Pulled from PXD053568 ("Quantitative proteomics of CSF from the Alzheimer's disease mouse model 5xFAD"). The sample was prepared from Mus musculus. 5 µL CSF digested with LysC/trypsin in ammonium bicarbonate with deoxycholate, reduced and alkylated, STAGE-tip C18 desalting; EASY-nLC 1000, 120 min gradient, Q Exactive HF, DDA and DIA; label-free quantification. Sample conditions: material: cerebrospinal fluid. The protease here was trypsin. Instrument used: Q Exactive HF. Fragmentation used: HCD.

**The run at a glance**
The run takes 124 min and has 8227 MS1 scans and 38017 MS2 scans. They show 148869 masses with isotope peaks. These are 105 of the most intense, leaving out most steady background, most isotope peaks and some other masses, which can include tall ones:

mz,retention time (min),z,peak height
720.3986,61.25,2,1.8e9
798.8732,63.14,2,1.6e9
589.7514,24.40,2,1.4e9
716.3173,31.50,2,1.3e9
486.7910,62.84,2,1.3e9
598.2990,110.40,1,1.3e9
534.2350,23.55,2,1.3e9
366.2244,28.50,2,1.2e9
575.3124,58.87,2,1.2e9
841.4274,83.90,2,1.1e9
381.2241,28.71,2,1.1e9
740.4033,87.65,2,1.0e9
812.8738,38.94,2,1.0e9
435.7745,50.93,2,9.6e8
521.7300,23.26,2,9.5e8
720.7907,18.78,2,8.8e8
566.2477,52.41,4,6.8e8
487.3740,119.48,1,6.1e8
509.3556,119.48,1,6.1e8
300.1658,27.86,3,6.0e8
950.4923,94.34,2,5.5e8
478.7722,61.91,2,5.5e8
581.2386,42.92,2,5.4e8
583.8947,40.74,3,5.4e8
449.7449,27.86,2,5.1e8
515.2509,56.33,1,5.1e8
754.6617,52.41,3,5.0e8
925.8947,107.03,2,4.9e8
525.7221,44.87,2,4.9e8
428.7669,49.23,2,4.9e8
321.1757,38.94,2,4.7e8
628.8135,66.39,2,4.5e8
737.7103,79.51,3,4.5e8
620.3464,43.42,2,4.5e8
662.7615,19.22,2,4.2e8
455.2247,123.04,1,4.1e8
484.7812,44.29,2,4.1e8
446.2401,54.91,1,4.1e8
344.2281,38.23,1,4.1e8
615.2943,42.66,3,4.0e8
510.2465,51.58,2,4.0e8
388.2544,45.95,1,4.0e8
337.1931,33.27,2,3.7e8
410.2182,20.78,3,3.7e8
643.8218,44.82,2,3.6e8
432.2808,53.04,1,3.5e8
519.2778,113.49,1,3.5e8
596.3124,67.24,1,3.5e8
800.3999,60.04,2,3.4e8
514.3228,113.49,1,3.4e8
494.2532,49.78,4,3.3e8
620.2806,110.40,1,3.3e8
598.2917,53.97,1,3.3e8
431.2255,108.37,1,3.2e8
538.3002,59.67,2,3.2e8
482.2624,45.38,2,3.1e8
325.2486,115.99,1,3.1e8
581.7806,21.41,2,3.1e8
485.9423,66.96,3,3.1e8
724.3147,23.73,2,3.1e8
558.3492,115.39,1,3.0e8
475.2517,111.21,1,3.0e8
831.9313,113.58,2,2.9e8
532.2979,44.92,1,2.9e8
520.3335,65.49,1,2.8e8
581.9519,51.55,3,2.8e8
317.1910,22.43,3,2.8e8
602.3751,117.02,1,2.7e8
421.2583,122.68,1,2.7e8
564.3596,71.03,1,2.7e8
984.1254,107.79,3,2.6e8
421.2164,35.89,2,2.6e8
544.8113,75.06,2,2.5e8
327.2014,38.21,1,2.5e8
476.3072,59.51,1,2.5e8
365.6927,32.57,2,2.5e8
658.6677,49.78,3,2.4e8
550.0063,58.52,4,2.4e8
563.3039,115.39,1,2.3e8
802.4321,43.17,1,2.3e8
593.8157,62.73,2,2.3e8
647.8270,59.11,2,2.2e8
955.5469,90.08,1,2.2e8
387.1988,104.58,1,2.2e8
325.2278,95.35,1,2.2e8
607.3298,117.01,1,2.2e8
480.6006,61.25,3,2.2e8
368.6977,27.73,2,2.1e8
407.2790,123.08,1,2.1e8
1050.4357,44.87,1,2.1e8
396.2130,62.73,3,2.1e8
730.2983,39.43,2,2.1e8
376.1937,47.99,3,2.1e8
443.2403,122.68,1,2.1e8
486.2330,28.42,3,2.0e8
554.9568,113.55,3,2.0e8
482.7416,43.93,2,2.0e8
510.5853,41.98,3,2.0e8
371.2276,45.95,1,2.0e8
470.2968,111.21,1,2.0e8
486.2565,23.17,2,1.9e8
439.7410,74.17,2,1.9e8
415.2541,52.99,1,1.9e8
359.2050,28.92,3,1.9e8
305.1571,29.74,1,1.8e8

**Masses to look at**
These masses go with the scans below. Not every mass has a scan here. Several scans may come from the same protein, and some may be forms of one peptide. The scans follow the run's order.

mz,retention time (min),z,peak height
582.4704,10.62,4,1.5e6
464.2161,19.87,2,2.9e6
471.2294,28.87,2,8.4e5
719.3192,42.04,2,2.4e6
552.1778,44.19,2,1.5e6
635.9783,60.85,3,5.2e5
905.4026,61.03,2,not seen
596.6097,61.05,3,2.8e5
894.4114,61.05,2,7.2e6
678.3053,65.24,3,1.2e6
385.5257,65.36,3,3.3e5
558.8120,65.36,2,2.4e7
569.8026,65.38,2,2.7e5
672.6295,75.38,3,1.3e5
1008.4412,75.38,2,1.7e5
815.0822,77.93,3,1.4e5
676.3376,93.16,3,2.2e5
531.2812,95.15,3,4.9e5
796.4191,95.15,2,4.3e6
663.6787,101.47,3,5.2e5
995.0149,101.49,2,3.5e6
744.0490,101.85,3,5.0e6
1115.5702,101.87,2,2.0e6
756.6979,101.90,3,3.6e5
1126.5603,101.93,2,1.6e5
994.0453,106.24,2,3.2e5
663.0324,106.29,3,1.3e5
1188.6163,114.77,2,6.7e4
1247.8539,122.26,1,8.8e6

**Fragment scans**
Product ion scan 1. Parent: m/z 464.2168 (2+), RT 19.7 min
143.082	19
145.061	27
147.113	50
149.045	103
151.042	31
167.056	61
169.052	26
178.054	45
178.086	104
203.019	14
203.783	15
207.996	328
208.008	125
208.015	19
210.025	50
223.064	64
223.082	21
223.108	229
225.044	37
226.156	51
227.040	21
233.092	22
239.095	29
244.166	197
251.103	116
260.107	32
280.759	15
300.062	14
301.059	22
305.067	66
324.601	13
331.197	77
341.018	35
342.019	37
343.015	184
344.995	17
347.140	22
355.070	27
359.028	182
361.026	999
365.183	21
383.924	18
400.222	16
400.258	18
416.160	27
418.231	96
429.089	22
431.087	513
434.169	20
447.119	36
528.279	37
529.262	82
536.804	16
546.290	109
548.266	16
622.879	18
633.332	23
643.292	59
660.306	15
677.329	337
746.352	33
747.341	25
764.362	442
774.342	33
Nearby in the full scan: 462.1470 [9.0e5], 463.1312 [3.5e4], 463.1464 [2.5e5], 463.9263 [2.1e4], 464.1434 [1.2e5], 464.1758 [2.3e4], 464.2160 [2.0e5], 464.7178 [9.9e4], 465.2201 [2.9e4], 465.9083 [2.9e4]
Explained peaks: y1 147.113; a2 223.108; y2-H2O 226.156; b2-H2O 233.092; y2 244.166; b2 251.103; y3 331.197; internal-SMQ 347.140; y4-H2O 400.222; y4 418.231; internal-SMQS 434.169; y5-H2O 528.279; y5-NH3 529.262; y5 546.290; y6-NH3 660.306; y6 677.329; y7-H2O 746.352; y7-NH3 747.341; y7 764.362
Likeliest peptide: YSMQSSPK - confident, 99%

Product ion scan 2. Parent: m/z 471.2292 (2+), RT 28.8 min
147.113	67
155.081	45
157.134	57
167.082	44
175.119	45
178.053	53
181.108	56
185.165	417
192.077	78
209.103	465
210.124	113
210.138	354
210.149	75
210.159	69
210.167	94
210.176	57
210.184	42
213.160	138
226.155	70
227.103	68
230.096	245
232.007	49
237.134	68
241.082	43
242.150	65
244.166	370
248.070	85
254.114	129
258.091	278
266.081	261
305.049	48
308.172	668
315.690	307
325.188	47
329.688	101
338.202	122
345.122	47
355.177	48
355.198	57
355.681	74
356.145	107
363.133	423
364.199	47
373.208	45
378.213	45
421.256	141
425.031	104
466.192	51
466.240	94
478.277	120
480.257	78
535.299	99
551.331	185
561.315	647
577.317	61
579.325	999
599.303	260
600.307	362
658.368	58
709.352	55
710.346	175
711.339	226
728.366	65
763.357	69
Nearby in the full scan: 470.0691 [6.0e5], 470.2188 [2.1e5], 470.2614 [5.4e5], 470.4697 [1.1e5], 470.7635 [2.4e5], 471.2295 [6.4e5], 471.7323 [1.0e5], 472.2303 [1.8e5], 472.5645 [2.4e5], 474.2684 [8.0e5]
Explained peaks: a2 181.108; internal-VI-CO 185.165; b2 209.103; internal-VI 213.160; internal-PC[+57.0215]-CO 230.096; internal-HV 237.134; y2-H2O 248.070; internal-PC[+57.0215] 258.091; y2 266.081; b3 308.172; b7-H2O 2+ 329.688; y3-H2O 345.122; y3 363.133; b4 421.256; b5 478.277; a6 551.331; b6-H2O 561.315; b6 579.325; b7-H2O 658.368
Likeliest peptide: AHVIGTPC[+57.0215]S - confident, 99%

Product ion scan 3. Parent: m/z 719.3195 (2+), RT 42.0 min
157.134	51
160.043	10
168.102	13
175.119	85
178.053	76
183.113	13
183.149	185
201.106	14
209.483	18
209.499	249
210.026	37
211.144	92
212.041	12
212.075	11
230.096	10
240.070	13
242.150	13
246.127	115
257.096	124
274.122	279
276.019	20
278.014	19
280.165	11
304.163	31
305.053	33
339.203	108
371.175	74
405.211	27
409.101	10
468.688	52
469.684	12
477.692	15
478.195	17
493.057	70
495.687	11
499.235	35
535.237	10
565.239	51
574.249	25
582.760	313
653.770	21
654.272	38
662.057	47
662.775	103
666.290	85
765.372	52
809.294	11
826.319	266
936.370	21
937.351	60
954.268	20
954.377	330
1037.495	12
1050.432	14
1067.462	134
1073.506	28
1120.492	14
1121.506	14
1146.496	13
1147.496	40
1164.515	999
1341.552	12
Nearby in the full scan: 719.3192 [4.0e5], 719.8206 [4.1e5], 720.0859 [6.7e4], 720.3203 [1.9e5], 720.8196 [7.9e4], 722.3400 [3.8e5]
Explained peaks: y1 175.119; internal-PL-CO 183.149; internal-PL 211.144; internal-LQ 242.150; a2 246.127; b2 274.122; y2 304.163; internal-PLQ 339.203; b3 371.175; y3 405.211; y7-H2O 2+ 468.688; y7 2+ 477.692; y7 2+ M+1 478.195; internal-C[+57.0215]PLQ 499.235; y4 565.239; y9-NH3 2+ 574.249; y9 2+ 582.760; y10-H2O 2+ 653.770; y10 2+ 662.775; y5 666.290; y6-NH3 809.294; y6 826.319; y7-H2O 936.370; y7-NH3 937.351; y7 954.377; y8-NH3 1050.432; y8 1067.462; y9-H2O 1146.496; y9-NH3 1147.496; y9 1164.515
Likeliest peptide: IC[+57.0215]PLQC[+57.0215]TC[+57.0215]TER - confident, 99%

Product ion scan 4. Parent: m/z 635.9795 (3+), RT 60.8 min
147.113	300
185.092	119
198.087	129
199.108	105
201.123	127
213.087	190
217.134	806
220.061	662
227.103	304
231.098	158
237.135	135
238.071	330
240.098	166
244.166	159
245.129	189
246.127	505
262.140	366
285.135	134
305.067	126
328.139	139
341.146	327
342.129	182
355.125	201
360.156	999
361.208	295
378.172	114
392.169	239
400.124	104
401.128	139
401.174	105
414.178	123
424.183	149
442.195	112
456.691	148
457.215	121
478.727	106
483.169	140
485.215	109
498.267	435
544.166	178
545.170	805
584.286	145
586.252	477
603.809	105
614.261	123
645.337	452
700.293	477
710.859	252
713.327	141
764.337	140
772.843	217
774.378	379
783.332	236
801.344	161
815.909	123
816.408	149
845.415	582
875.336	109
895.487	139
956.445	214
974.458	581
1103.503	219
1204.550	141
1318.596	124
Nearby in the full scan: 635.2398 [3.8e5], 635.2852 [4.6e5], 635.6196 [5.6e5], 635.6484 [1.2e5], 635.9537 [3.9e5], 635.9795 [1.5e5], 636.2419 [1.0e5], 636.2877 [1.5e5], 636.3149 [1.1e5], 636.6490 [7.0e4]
Explained peaks: y1 147.113; b2-H2O 240.098; b3-H2O 355.125; y11 2+ 603.809; y13 2+ 710.859; y15-H2O 2+ 815.909; y15-NH3 2+ 816.408; y8 895.487
Likeliest peptide: EQDIDVSSHSYTINGLK - fairly confident, 90%

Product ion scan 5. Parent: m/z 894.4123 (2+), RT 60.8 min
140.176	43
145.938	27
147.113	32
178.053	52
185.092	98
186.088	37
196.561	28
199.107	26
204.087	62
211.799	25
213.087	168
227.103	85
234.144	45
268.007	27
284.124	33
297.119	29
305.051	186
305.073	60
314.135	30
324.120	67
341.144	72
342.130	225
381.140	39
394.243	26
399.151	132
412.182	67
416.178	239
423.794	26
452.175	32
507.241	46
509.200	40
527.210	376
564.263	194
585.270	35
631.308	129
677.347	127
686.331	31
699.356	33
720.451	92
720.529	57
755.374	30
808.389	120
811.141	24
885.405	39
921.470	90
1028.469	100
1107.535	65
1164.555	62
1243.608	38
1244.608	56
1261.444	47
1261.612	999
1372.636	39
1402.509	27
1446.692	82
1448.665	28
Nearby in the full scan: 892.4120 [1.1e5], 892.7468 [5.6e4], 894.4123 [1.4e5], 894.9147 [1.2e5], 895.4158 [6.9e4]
Explained peaks: y1 147.113; a2 185.092; internal-GQ 186.088; internal-PE-CO 199.107; b2 213.087; internal-PE 227.103; y2 234.144; internal-PEG 284.124; a3 314.135; b3-H2O 324.120; internal-PGGE 341.144; b3 342.130; b4-H2O 381.140; b4 399.151; internal-PEGQ 412.182; y5 507.241; b5-H2O 509.200; b5 527.210; y6 564.263; internal-PGGELM 585.270; y13 2+ 631.308; y7 677.347; y14-H2O 2+ 686.331; y8 808.389; parent-H2O 2+ 885.405; y9 921.470; y11 1107.535; y12 1164.555; y13-H2O 1243.608; y13-H2O M+1 1244.608; y13 1261.612; y14-NH3 1372.636; y15 1446.692
Likeliest peptide: DPEGQPGGELMLGGTDSK - confident, 99%

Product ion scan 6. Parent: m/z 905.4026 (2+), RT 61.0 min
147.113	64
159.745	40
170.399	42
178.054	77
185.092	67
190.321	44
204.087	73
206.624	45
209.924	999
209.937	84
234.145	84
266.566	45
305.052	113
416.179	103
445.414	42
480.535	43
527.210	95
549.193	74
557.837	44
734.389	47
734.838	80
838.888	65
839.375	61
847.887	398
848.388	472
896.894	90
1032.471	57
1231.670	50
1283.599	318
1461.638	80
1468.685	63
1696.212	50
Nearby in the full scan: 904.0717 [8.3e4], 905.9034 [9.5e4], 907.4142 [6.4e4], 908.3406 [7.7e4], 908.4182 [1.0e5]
Explained peaks: y1 147.113; a2 185.092; y2 234.145; b5 527.210; y15 2+ 734.838; y17-H2O 2+ 838.888; y17-NH3 2+ 839.375; y17 2+ 847.887; y17 2+ M+1 848.388; parent-NH3 2+ 896.894; y13 1283.599; b15 1461.638; y15 1468.685
Likeliest peptide: DPEGQPGGELMLGGTDSK with a sodium ion in place of a proton (+21.982 Da); the site is not settled - tentative, 40%

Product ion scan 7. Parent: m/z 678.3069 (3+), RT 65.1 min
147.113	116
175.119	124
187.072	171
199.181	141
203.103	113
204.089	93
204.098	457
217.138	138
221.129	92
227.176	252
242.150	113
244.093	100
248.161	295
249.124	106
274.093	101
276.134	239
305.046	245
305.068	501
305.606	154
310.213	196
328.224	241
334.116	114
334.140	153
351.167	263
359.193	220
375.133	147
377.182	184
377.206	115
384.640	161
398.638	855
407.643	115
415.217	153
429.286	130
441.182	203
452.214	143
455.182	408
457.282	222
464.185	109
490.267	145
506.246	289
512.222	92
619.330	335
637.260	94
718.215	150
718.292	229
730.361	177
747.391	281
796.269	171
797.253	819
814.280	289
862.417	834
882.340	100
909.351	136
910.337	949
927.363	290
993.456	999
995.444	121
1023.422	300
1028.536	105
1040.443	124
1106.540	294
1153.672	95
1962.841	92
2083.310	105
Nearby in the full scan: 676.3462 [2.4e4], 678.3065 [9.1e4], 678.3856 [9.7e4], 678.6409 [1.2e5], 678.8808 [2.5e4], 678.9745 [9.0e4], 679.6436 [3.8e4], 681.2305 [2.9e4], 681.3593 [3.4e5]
Explained peaks: y1 147.113; internal-GE 187.072; internal-II-CO 199.181; internal-II 227.176; internal-QL 242.150; internal-DQ 244.093; y2 248.161; b5-H2O 2+ 305.606; b6-H2O 2+ 334.116; y3-H2O 359.193; internal-MDQ 375.133; y3 377.206; b7-H2O 2+ 398.638; b7 2+ 407.643; b8-H2O 2+ 455.182; b8 2+ 464.185; y4 506.246; y5 619.330; y6-NH3 730.361; y6 747.391; b7-H2O 796.269; b7-NH3 797.253; b7 814.280; y7 862.417; b8-H2O 909.351; b8-NH3 910.337; b8 927.363; y8 993.456; b9-NH3 1023.422; b9 1040.443; y9 1106.540
Likeliest peptide: QSDC[+57.0215]HGEIIMDQLEETK - confident, 99%

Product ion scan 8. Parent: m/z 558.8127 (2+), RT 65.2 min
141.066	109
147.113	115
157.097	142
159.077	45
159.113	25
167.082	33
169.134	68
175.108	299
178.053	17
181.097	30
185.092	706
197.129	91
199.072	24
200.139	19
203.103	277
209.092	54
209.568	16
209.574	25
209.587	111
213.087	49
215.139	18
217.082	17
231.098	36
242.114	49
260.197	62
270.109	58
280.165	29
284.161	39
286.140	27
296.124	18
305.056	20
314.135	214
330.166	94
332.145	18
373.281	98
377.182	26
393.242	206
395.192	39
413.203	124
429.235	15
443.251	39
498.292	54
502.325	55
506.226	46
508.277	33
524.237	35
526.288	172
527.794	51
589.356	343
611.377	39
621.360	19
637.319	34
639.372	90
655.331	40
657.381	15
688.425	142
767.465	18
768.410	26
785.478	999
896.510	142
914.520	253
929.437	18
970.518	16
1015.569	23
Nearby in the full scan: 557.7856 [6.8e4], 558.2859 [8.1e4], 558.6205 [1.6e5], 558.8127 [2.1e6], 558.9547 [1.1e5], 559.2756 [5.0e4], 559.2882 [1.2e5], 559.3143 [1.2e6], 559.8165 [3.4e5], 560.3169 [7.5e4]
Explained peaks: y1 147.113; internal-PV-CO 169.134; a2 175.108; b2-H2O 185.092; internal-PV 197.129; internal-SE-H2O 199.072; b2 203.103; internal-TE-H2O 213.087; internal-SE 217.082; internal-TE 231.098; y2 260.197; internal-PVS 284.161; b3-H2O 314.135; internal-SEL 330.166; b3 332.145; y3 373.281; y7 2+ 393.242; internal-EPVS 413.203; internal-VSEL 429.235; internal-SELL 443.251; y4 502.325; internal-PVSEL 526.288; y5 589.356; internal-PVSELL 639.372; y6 688.425; y7-H2O 767.465; y7 785.478; y8-H2O 896.510; y8 914.520; b9 970.518; y9 1015.569
Likeliest peptide: TTEPVSELLK - confident, 99%

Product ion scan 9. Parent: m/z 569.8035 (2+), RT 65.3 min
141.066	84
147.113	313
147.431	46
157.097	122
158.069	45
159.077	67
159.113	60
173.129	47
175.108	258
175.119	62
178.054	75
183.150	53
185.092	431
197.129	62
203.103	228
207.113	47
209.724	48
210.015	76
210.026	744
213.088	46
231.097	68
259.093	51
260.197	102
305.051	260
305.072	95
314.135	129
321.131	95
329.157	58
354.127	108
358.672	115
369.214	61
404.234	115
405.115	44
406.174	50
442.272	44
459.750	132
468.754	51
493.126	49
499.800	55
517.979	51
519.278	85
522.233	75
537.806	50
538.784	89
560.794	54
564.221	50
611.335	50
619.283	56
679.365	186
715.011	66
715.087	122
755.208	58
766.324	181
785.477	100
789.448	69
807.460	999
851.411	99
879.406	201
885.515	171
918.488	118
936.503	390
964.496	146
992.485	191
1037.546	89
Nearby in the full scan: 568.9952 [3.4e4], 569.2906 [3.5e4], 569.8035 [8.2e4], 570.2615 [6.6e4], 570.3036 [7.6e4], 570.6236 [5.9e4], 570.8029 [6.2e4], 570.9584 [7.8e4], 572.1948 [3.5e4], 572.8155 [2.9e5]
Compared with scan 8, the neutral mass is about 21.98 Da heavier. Shared peaks include scan 8's b2, y1 and y2. Moved by the same mass, divided by the ion's charge: scan 8's b9 to 992.485, y5 to 611.335, y7 to 807.460, y7 2+ to 404.234, y8 to 936.503.
Explained peaks: y1 147.113; a2 175.108; b2-H2O 185.092; internal-PV 197.129; b2 203.103; internal-TE-H2O 213.088; internal-TE 231.097; y2 260.197; b3-H2O 314.135; y7 2+ 404.234; y8-H2O 2+ 459.750; y8 2+ 468.754; y9 2+ 519.278; parent-H2O 2+ 560.794; y5 611.335; b7 766.324; y7-H2O 789.448; y7 807.460; a8 851.411; b8 879.406; y8-H2O 918.488; y8 936.503; a9 964.496; b9 992.485; y9 1037.546
Likeliest peptide: TTEPVSELLK, carrying a sodium ion in place of a proton (+21.982 Da) at an undetermined site - fairly confident, 90%

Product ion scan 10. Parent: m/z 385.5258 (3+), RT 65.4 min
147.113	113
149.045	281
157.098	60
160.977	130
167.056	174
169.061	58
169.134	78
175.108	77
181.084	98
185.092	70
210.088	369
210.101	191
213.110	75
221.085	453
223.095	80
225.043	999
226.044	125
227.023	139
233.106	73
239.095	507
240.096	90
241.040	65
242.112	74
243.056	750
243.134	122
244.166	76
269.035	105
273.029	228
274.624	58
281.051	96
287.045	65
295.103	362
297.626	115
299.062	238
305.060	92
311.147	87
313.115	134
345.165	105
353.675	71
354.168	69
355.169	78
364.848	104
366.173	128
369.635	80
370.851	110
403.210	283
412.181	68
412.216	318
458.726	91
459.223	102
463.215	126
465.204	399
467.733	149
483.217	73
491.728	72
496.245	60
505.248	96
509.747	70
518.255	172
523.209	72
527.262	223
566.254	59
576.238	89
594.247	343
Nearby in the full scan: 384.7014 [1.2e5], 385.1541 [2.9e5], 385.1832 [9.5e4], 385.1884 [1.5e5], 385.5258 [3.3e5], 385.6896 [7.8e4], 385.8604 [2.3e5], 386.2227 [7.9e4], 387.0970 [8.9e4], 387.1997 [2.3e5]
Explained peaks: none made
Likeliest peptide: none found

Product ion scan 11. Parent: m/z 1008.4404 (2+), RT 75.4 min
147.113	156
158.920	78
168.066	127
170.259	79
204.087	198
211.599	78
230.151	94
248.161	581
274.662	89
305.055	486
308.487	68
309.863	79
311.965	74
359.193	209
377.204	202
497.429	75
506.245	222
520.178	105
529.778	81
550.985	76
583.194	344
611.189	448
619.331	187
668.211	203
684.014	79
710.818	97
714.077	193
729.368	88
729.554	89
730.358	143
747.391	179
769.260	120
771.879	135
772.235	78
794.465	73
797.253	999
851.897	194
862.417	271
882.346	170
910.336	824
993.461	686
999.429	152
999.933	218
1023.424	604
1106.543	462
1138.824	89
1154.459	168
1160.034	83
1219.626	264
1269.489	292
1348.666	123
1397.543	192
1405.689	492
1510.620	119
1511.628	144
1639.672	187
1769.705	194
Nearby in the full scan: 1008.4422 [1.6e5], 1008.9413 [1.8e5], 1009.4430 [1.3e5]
Against scan 7, the neutral mass is about 17.03 Da lighter. The peaks in common include that scan's y2, y3, y4, y5, y6, y7, y8 and y9. Moved by the same mass: scan 7's b7 to 797.253, b8 to 910.336, b9 to 1023.424.
Explained peaks: y1 147.113; y2-H2O 230.151; y2 248.161; y3-H2O 359.193; y3 377.204; y4 506.245; a5 583.194; b5 611.189; y5 619.331; b6 668.211; y6-NH3 730.358; y6 747.391; a7 769.260; y13 2+ 771.879; b7 797.253; y14 2+ 851.897; y7 862.417; a8 882.346; b8 910.336; y8 993.461; parent-H2O 2+ 999.429; parent-NH3 2+ 999.933; b9 1023.424; y9 1106.543; b10 1154.459; y10 1219.626; b11 1269.489; y11 1348.666; b12 1397.543; y12 1405.689; b13 1510.620; b13 M+1 1511.628; b14 1639.672
Likeliest peptide: [-17.0265]-QSDC[+57.0215]HGEIIMDQLEETK - confident, 99%

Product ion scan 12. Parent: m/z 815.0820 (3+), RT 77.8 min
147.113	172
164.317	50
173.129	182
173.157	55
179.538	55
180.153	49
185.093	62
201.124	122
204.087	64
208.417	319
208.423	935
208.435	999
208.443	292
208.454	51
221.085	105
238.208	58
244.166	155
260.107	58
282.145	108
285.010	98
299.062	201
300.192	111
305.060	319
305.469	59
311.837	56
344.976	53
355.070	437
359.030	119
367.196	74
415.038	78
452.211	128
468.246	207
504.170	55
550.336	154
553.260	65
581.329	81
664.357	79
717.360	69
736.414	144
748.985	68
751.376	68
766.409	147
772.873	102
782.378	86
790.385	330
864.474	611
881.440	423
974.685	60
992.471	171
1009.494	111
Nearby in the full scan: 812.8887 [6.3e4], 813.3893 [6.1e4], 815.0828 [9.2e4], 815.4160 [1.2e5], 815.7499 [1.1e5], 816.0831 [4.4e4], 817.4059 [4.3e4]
Explained peaks: y1 147.113; a2 173.129; b2 201.124; internal-PPS 282.145; b3 300.192; y3 367.196; y4 468.246; b5 550.336; y5 581.329; b6 736.414; y7 766.409; y15 2+ 790.385; b7 864.474; y8 881.440; y9-NH3 992.471; y9 1009.494
Likeliest peptide: SIVIHWQPPSSTTQN[+0.9840]GQITGYK - confident, 99%

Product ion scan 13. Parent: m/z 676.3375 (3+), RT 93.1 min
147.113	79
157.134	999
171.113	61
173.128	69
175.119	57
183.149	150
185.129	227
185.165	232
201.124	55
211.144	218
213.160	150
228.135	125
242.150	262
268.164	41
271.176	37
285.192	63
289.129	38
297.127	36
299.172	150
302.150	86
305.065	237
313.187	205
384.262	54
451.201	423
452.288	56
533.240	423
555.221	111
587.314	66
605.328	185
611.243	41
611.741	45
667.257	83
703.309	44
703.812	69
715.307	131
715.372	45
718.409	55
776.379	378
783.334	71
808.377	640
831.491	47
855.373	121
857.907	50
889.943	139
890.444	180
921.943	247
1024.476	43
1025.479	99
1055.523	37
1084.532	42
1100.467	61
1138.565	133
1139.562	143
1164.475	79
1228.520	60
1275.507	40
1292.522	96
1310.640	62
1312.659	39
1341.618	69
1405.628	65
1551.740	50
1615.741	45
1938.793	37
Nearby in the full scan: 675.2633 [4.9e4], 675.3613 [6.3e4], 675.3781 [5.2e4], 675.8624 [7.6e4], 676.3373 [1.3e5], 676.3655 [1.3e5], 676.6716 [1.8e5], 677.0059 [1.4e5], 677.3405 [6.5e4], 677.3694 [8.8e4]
Explained peaks: y1 147.113; a2 157.134; internal-IG 171.113; internal-PL-CO 183.149; b2 185.129; internal-PL 211.144; internal-GAV 228.135; b3 242.150; internal-AVP 268.164; a4 285.192; internal-IQG 299.172; b4 313.187; internal-PLIQ 452.288; y4 533.240; y11 2+ 703.309; y11 2+ M+1 703.812; y13-CH4SO 2+ 776.379; y13 2+ 808.377; y14 2+ 857.907; y16-CH4SO 2+ 889.943; y16-CH4SO 2+ M+1 890.444; y16 2+ 921.943; y9-CH4SO 1100.467; y9 1164.475; y10-CH4SO 1228.520; y10-NH3 1275.507; y10 1292.522; y11-CH4SO 1341.618; y13-CH4SO 1551.740; y13 1615.741
Likeliest peptide: AIGAVPLIQGEYM[+15.9949]IPC[+57.0215]EK, carrying a sodium ion in place of a proton (+21.982 Da) at an undetermined site - fairly confident, 90%

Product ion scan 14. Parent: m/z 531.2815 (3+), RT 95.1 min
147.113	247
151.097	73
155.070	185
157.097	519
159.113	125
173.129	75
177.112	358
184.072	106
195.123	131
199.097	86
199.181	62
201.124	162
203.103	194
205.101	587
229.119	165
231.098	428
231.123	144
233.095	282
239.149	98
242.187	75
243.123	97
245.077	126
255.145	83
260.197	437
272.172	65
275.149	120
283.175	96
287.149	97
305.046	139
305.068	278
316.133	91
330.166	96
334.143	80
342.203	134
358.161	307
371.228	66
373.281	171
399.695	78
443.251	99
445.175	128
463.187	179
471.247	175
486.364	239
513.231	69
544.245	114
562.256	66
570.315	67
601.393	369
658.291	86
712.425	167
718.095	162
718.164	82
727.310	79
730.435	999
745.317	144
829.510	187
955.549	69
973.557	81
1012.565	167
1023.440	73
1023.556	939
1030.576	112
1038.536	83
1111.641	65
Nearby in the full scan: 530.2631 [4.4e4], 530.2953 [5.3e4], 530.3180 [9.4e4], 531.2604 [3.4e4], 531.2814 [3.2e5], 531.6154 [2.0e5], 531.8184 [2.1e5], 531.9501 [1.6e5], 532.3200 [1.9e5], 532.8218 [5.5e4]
Explained peaks: y1 147.113; internal-VG 157.097; internal-EV-CO 201.124; internal-TE-CO 203.103; a2 205.101; internal-EV 229.119; internal-TE 231.098; b2 233.095; y2-H2O 242.187; internal-ED 245.077; y2 260.197; b3-H2O 316.133; internal-TEV 330.166; b3 334.143; internal-DLI 342.203; internal-EDL 358.161; y3 373.281; b4-H2O 445.175; b4 463.187; internal-EDLI 471.247; y4 486.364; b5-H2O 544.245; b5 562.256; y5 601.393; b7-H2O 658.291; y6-H2O 712.425; y6 730.435; b8-H2O 745.317; y7 829.510; y9-H2O 955.549; y9 973.557; y10-H2O 1012.565; y10 1030.576; y11-H2O 1111.641
Likeliest peptide: TMTEVGGSVEDLILK - confident, 99%

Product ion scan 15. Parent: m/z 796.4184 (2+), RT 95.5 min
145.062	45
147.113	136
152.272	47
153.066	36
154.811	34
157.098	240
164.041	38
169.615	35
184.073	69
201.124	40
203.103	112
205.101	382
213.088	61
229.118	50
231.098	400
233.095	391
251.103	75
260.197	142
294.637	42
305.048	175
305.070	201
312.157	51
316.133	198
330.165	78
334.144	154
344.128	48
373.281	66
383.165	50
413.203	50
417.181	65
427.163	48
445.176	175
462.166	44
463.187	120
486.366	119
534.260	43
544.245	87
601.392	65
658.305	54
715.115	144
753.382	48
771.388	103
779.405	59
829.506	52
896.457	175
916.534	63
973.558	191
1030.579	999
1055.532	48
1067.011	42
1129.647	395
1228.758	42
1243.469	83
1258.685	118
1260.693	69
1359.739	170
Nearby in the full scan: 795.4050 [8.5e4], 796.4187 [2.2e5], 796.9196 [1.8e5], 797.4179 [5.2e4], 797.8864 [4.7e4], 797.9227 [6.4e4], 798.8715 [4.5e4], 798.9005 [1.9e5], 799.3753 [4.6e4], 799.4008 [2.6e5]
The same neutral mass as scan 14, in a different charge state and at about the same time. The peaks in common include that scan's y1, y2, y3, y4, y5, y7, y9 and y10.
Explained peaks: internal-GS 145.062; y1 147.113; internal-VG 157.098; internal-EV-CO 201.124; internal-TE-CO 203.103; a2 205.101; internal-TE-H2O 213.088; internal-EV 229.118; internal-TE 231.098; b2 233.095; y2 260.197; internal-TEV-H2O 312.157; b3-H2O 316.133; internal-TEV 330.165; b3 334.144; y3 373.281; b4-H2O 445.176; b4 463.187; y4 486.366; b5-H2O 544.245; y5 601.392; y7 829.506; y8 916.534; y9 973.558; y10 1030.579; y11 1129.647; y12 1258.685; y13 1359.739
Likeliest peptide: TMTEVGGSVEDLILK - confident, 99%

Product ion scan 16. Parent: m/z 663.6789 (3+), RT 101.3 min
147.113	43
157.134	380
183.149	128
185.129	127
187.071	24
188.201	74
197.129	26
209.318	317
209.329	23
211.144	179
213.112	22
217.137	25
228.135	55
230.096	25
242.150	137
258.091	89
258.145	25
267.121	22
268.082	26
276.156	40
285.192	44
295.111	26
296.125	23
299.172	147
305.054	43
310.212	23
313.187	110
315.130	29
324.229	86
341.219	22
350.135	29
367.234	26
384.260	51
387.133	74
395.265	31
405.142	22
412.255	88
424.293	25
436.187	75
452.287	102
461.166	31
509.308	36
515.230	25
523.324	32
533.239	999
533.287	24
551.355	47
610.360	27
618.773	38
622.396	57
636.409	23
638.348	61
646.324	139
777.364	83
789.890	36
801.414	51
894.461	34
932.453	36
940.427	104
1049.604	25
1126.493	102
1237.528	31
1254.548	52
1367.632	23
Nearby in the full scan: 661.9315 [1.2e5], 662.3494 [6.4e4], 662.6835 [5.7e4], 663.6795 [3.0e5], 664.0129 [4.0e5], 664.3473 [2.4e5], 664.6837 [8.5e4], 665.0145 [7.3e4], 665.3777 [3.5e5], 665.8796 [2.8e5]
Against scan 13, this peptide measures about 37.98 Da lighter. The peaks in common include scan 13's b2, b3, b4, y1 and y4. Shifted by that mass: scan 13's y9 to 1126.493, y10 to 1254.548.
Explained peaks: y1 147.113; a2 157.134; internal-PL-CO 183.149; b2 185.129; internal-GE 187.071; internal-VP 197.129; internal-PL 211.144; internal-GAV 228.135; internal-PC[+57.0215]-CO 230.096; b3 242.150; internal-PC[+57.0215] 258.091; y2-H2O 258.145; y4 2+ 267.121; y2 276.156; a4 285.192; internal-YM 295.111; internal-IQG 299.172; internal-VPL 310.212; b4 313.187; internal-QGE 315.130; internal-PLI 324.229; internal-IGAV 341.219; internal-GEY 350.135; a5 384.260; internal-PC[+57.0215]E 387.133; b5 412.255; y3 436.187; internal-PLIQ 452.287; b6 509.308; y4-H2O 515.230; y4 533.239; y10-H2O 2+ 618.773; b7 622.396; internal-PLIQGE 638.348; y5 646.324; y6 777.364; y7 940.427; b11 1049.604; y9 1126.493; y10-NH3 1237.528; y10 1254.548; y11 1367.632
Likeliest peptide: AIGAVPLIQGEYMIPC[+57.0215]EK - confident, 99%

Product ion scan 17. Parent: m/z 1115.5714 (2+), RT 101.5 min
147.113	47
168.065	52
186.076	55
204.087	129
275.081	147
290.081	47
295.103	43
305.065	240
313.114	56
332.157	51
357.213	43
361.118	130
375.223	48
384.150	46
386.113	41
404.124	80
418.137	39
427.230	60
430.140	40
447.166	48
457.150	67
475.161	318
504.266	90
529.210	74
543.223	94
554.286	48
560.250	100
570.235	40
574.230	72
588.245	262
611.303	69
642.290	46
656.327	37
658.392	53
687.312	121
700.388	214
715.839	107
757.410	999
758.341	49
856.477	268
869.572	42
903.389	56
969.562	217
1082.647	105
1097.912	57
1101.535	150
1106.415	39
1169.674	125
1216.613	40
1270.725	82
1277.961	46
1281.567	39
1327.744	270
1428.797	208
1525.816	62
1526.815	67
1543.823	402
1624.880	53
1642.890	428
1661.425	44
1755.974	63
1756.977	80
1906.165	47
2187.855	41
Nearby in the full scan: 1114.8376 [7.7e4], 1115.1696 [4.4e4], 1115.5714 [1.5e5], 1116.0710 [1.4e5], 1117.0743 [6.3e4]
Explained peaks: y1 147.113; b3 275.081; internal-C[+57.0215]E 290.081; y3-H2O 357.213; internal-C[+57.0215]EA 361.118; y3 375.223; b4-H2O 386.113; b4 404.124; internal-GC[+57.0215]EA 418.137; a5 447.166; b5-H2O 457.150; b5 475.161; y4 504.266; internal-PVEEV 554.286; a6 560.250; b6-H2O 570.235; b6 588.245; b7 687.312; y6 700.388; y7 757.410; y8 856.477; b9 903.389; y9 969.562; y10 1082.647; y11 1169.674; y12 1270.725; y13 1327.744; y14 1428.797; y15-H2O 1525.816; y15-H2O M+1 1526.815; y15 1543.823; y16-H2O 1624.880; y16 1642.890; y17 1755.974; y17 M+1 1756.977
Likeliest peptide: GGC[+57.0215]EAIVDTGTSLLVGPVEEVK - confident, 99%

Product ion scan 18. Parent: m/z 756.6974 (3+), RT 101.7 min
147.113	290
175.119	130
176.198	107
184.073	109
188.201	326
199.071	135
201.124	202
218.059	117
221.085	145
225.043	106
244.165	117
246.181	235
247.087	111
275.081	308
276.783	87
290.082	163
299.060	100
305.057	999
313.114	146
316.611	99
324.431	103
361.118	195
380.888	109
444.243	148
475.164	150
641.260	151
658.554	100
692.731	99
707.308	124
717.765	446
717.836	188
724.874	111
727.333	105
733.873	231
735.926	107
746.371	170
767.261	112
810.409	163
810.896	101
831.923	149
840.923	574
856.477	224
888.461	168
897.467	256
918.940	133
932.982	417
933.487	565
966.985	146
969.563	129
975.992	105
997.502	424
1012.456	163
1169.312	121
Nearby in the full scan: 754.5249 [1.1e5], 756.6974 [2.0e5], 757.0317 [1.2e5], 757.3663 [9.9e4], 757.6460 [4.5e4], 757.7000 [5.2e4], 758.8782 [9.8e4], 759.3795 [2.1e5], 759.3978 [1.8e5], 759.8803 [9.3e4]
Explained peaks: y1 147.113; y2 246.181; a3 247.087; b3 275.081; internal-C[+57.0215]EA 361.118; b5 475.164; y16-H2O 2+ 831.923; y16 2+ 840.923; y8 856.477; y17-H2O 2+ 888.461; y17 2+ 897.467; y18 2+ 932.982; y18 2+ M+1 933.487; y9 969.563; y19 2+ 997.502
Likeliest peptide: GGC[+57.0215]EAIVDTGTSLLVGPVEEVK with a calcium ion in place of two protons (+37.947 Da) (unlocalised) - tentative, 40%

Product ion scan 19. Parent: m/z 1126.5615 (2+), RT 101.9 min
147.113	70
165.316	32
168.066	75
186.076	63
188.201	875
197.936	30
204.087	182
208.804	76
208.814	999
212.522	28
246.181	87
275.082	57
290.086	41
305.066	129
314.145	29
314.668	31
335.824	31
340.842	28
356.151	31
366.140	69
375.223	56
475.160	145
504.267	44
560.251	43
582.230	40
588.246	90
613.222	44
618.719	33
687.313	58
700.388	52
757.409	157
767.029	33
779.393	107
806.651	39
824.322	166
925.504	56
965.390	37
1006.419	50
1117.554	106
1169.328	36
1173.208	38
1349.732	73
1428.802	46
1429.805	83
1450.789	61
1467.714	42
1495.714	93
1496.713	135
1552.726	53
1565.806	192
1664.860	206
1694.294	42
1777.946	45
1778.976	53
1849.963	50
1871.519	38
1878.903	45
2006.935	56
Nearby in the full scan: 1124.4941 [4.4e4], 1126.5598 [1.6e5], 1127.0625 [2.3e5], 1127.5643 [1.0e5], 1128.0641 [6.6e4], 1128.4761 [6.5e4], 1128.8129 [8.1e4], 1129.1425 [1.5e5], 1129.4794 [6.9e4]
Relative to scan 17, this peptide measures about 21.98 Da heavier. The peaks in common include scan 17's b6, b7, y1, y3, y4, y6, y7 and y14. Shifted by that mass: scan 17's y15 to 1565.806, y16 to 1664.860, y17 to 1777.946.
Explained peaks: y1 147.113; y2 246.181; b3 275.082; y3 375.223; b5 475.160; y4 504.267; a6 560.251; b6 588.246; b7 687.313; y6 700.388; y7 757.409; b8 824.322; parent-H2O 2+ 1117.554; y14 1428.802; a15 1467.714; b15 1495.714; b15 M+1 1496.713; b16 1552.726; y15 1565.806; y16 1664.860; y17 1777.946; b20 2006.935
Likeliest peptide: GGC[+57.0215]EAIVDTGTSLLVGPVEEVK, carrying a sodium ion in place of a proton (+21.982 Da) at an undetermined site - fairly confident, 90%

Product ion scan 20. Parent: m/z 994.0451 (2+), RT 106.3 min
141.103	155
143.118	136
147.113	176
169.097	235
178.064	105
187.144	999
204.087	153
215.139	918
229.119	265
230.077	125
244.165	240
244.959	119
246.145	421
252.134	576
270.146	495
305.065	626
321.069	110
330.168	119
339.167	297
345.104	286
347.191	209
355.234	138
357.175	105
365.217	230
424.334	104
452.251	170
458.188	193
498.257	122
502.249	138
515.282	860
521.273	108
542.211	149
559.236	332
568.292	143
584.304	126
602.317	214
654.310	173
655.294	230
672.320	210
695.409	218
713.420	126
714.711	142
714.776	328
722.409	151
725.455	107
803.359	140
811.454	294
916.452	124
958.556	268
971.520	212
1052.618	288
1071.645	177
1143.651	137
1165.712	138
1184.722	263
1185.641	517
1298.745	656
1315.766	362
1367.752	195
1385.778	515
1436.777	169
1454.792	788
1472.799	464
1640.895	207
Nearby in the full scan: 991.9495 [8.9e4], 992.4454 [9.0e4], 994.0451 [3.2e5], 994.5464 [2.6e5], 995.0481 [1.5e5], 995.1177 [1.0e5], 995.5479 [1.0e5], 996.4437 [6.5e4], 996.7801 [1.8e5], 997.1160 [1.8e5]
Explained peaks: a2 187.144; b2 215.139; y2-NH3 229.119; y2 246.145; b3 330.168; internal-DND 345.104; y3 347.191; internal-LDND 458.188; b5-NH3 542.211; b5 559.236; b6-H2O 654.310; b6-NH3 655.294; b6 672.320; b7 803.359; b8 916.452; y9 958.556; y10 1071.645; y11 1184.722; y12-NH3 1298.745; y12 1315.766; b15 1640.895
Likeliest peptide: TLDNDIMLIKLSSPVTLN - confident, 99%

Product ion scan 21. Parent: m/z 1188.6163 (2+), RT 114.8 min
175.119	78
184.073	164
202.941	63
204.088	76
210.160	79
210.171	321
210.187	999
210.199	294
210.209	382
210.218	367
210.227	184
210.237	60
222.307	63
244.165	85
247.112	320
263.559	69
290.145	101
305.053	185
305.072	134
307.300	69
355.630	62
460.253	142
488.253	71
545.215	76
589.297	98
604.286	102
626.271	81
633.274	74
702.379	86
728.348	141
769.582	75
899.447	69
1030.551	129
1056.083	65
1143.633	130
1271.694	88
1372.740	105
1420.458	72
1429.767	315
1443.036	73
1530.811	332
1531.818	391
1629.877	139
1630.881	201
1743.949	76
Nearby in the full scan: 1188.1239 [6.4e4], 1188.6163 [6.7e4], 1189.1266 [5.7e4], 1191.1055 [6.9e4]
Explained peaks: y1 175.119; y2 290.145; y4 460.253; y5 589.297; b6 633.274; y6 702.379; b7-H2O 728.348; y9 1030.551; y10 1143.633; y11 1271.694; y12 1372.740; y13 1429.767; y14 1530.811; y14 M+1 1531.818; y15 1629.877; y15 M+1 1630.881
Likeliest peptide: SDVTETLVTGTQLSQLIEGLDR picked at isotope +1 - fairly confident, 90%

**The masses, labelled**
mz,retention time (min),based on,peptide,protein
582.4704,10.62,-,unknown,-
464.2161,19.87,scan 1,YSMQSSPK,Ctsd
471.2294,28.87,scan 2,AHVIGTPC[+57.0215]S,Omg
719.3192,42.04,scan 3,IC[+57.0215]PLQC[+57.0215]TC[+57.0215]TER,Omg
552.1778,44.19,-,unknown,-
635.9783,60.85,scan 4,EQDIDVSSHSYTINGLK,Neo1
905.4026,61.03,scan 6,"DPEGQPGGELMLGGTDSK plus a sodium ion in place of a proton (+21.982 Da), site not determined (only a guess)","Ctsd, if the peptide is right"
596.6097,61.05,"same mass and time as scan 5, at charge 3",DPEGQPGGELMLGGTDSK,Ctsd
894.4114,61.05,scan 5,DPEGQPGGELMLGGTDSK,Ctsd
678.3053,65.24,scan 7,QSDC[+57.0215]HGEIIMDQLEETK,Cd59a
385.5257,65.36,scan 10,unknown,-
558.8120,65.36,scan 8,TTEPVSELLK,Ctsd
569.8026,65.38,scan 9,"TTEPVSELLK and a sodium ion in place of a proton (+21.982 Da), position not fixed by the fragments",Ctsd
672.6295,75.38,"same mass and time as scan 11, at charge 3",[-17.0265]-QSDC[+57.0215]HGEIIMDQLEETK,Cd59a
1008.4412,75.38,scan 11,[-17.0265]-QSDC[+57.0215]HGEIIMDQLEETK,Cd59a
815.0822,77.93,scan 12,SIVIHWQPPSSTTQN[+0.9840]GQITGYK,Neo1
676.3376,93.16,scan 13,"AIGAVPLIQGEYM[+15.9949]IPC[+57.0215]EK plus a sodium ion in place of a proton (+21.982 Da), site not determined",Ctsd
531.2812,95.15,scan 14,TMTEVGGSVEDLILK,Ctsd
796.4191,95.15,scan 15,TMTEVGGSVEDLILK,Ctsd
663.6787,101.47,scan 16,AIGAVPLIQGEYMIPC[+57.0215]EK,Ctsd
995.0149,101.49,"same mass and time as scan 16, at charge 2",AIGAVPLIQGEYMIPC[+57.0215]EK,Ctsd
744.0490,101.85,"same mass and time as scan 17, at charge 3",GGC[+57.0215]EAIVDTGTSLLVGPVEEVK,Ctsd
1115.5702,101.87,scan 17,GGC[+57.0215]EAIVDTGTSLLVGPVEEVK,Ctsd
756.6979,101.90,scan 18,"GGC[+57.0215]EAIVDTGTSLLVGPVEEVK plus a calcium ion in place of two protons (+37.947 Da), site not determined (only a guess)","Ctsd, if the peptide is right"
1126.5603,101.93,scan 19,"GGC[+57.0215]EAIVDTGTSLLVGPVEEVK and a sodium ion in place of a proton (+21.982 Da), position not fixed by the fragments",Ctsd
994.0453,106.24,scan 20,TLDNDIMLIKLSSPVTLN,Try10
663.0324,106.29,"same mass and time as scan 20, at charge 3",TLDNDIMLIKLSSPVTLN,Try10
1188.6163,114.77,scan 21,SDVTETLVTGTQLSQLIEGLDR picked at isotope +1,Neo1
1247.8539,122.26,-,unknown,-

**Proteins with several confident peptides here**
- Scans 1, 5, 8, 9, 13, 14, 15, 16, 17 and 19: 6 peptides of Cathepsin D (Ctsd, P18242). These scans cover residues 35-49, 55-72, 234-251, 286-307 and 312-329 of its 410 residues. Scans 6 and 18 may belong here too.
- Scans 2 and 3: 2 peptides of Oligodendrocyte-myelin glycoprotein (Omg, Q63912). These scans cover residues 25-35 and 247-255 of its 440 residues.
- Scans 4, 12 and 21: 3 peptides of Neogenin (Neo1, P97798). These scans cover residues 615-631, 680-701 and 711-732 of its 1492 residues.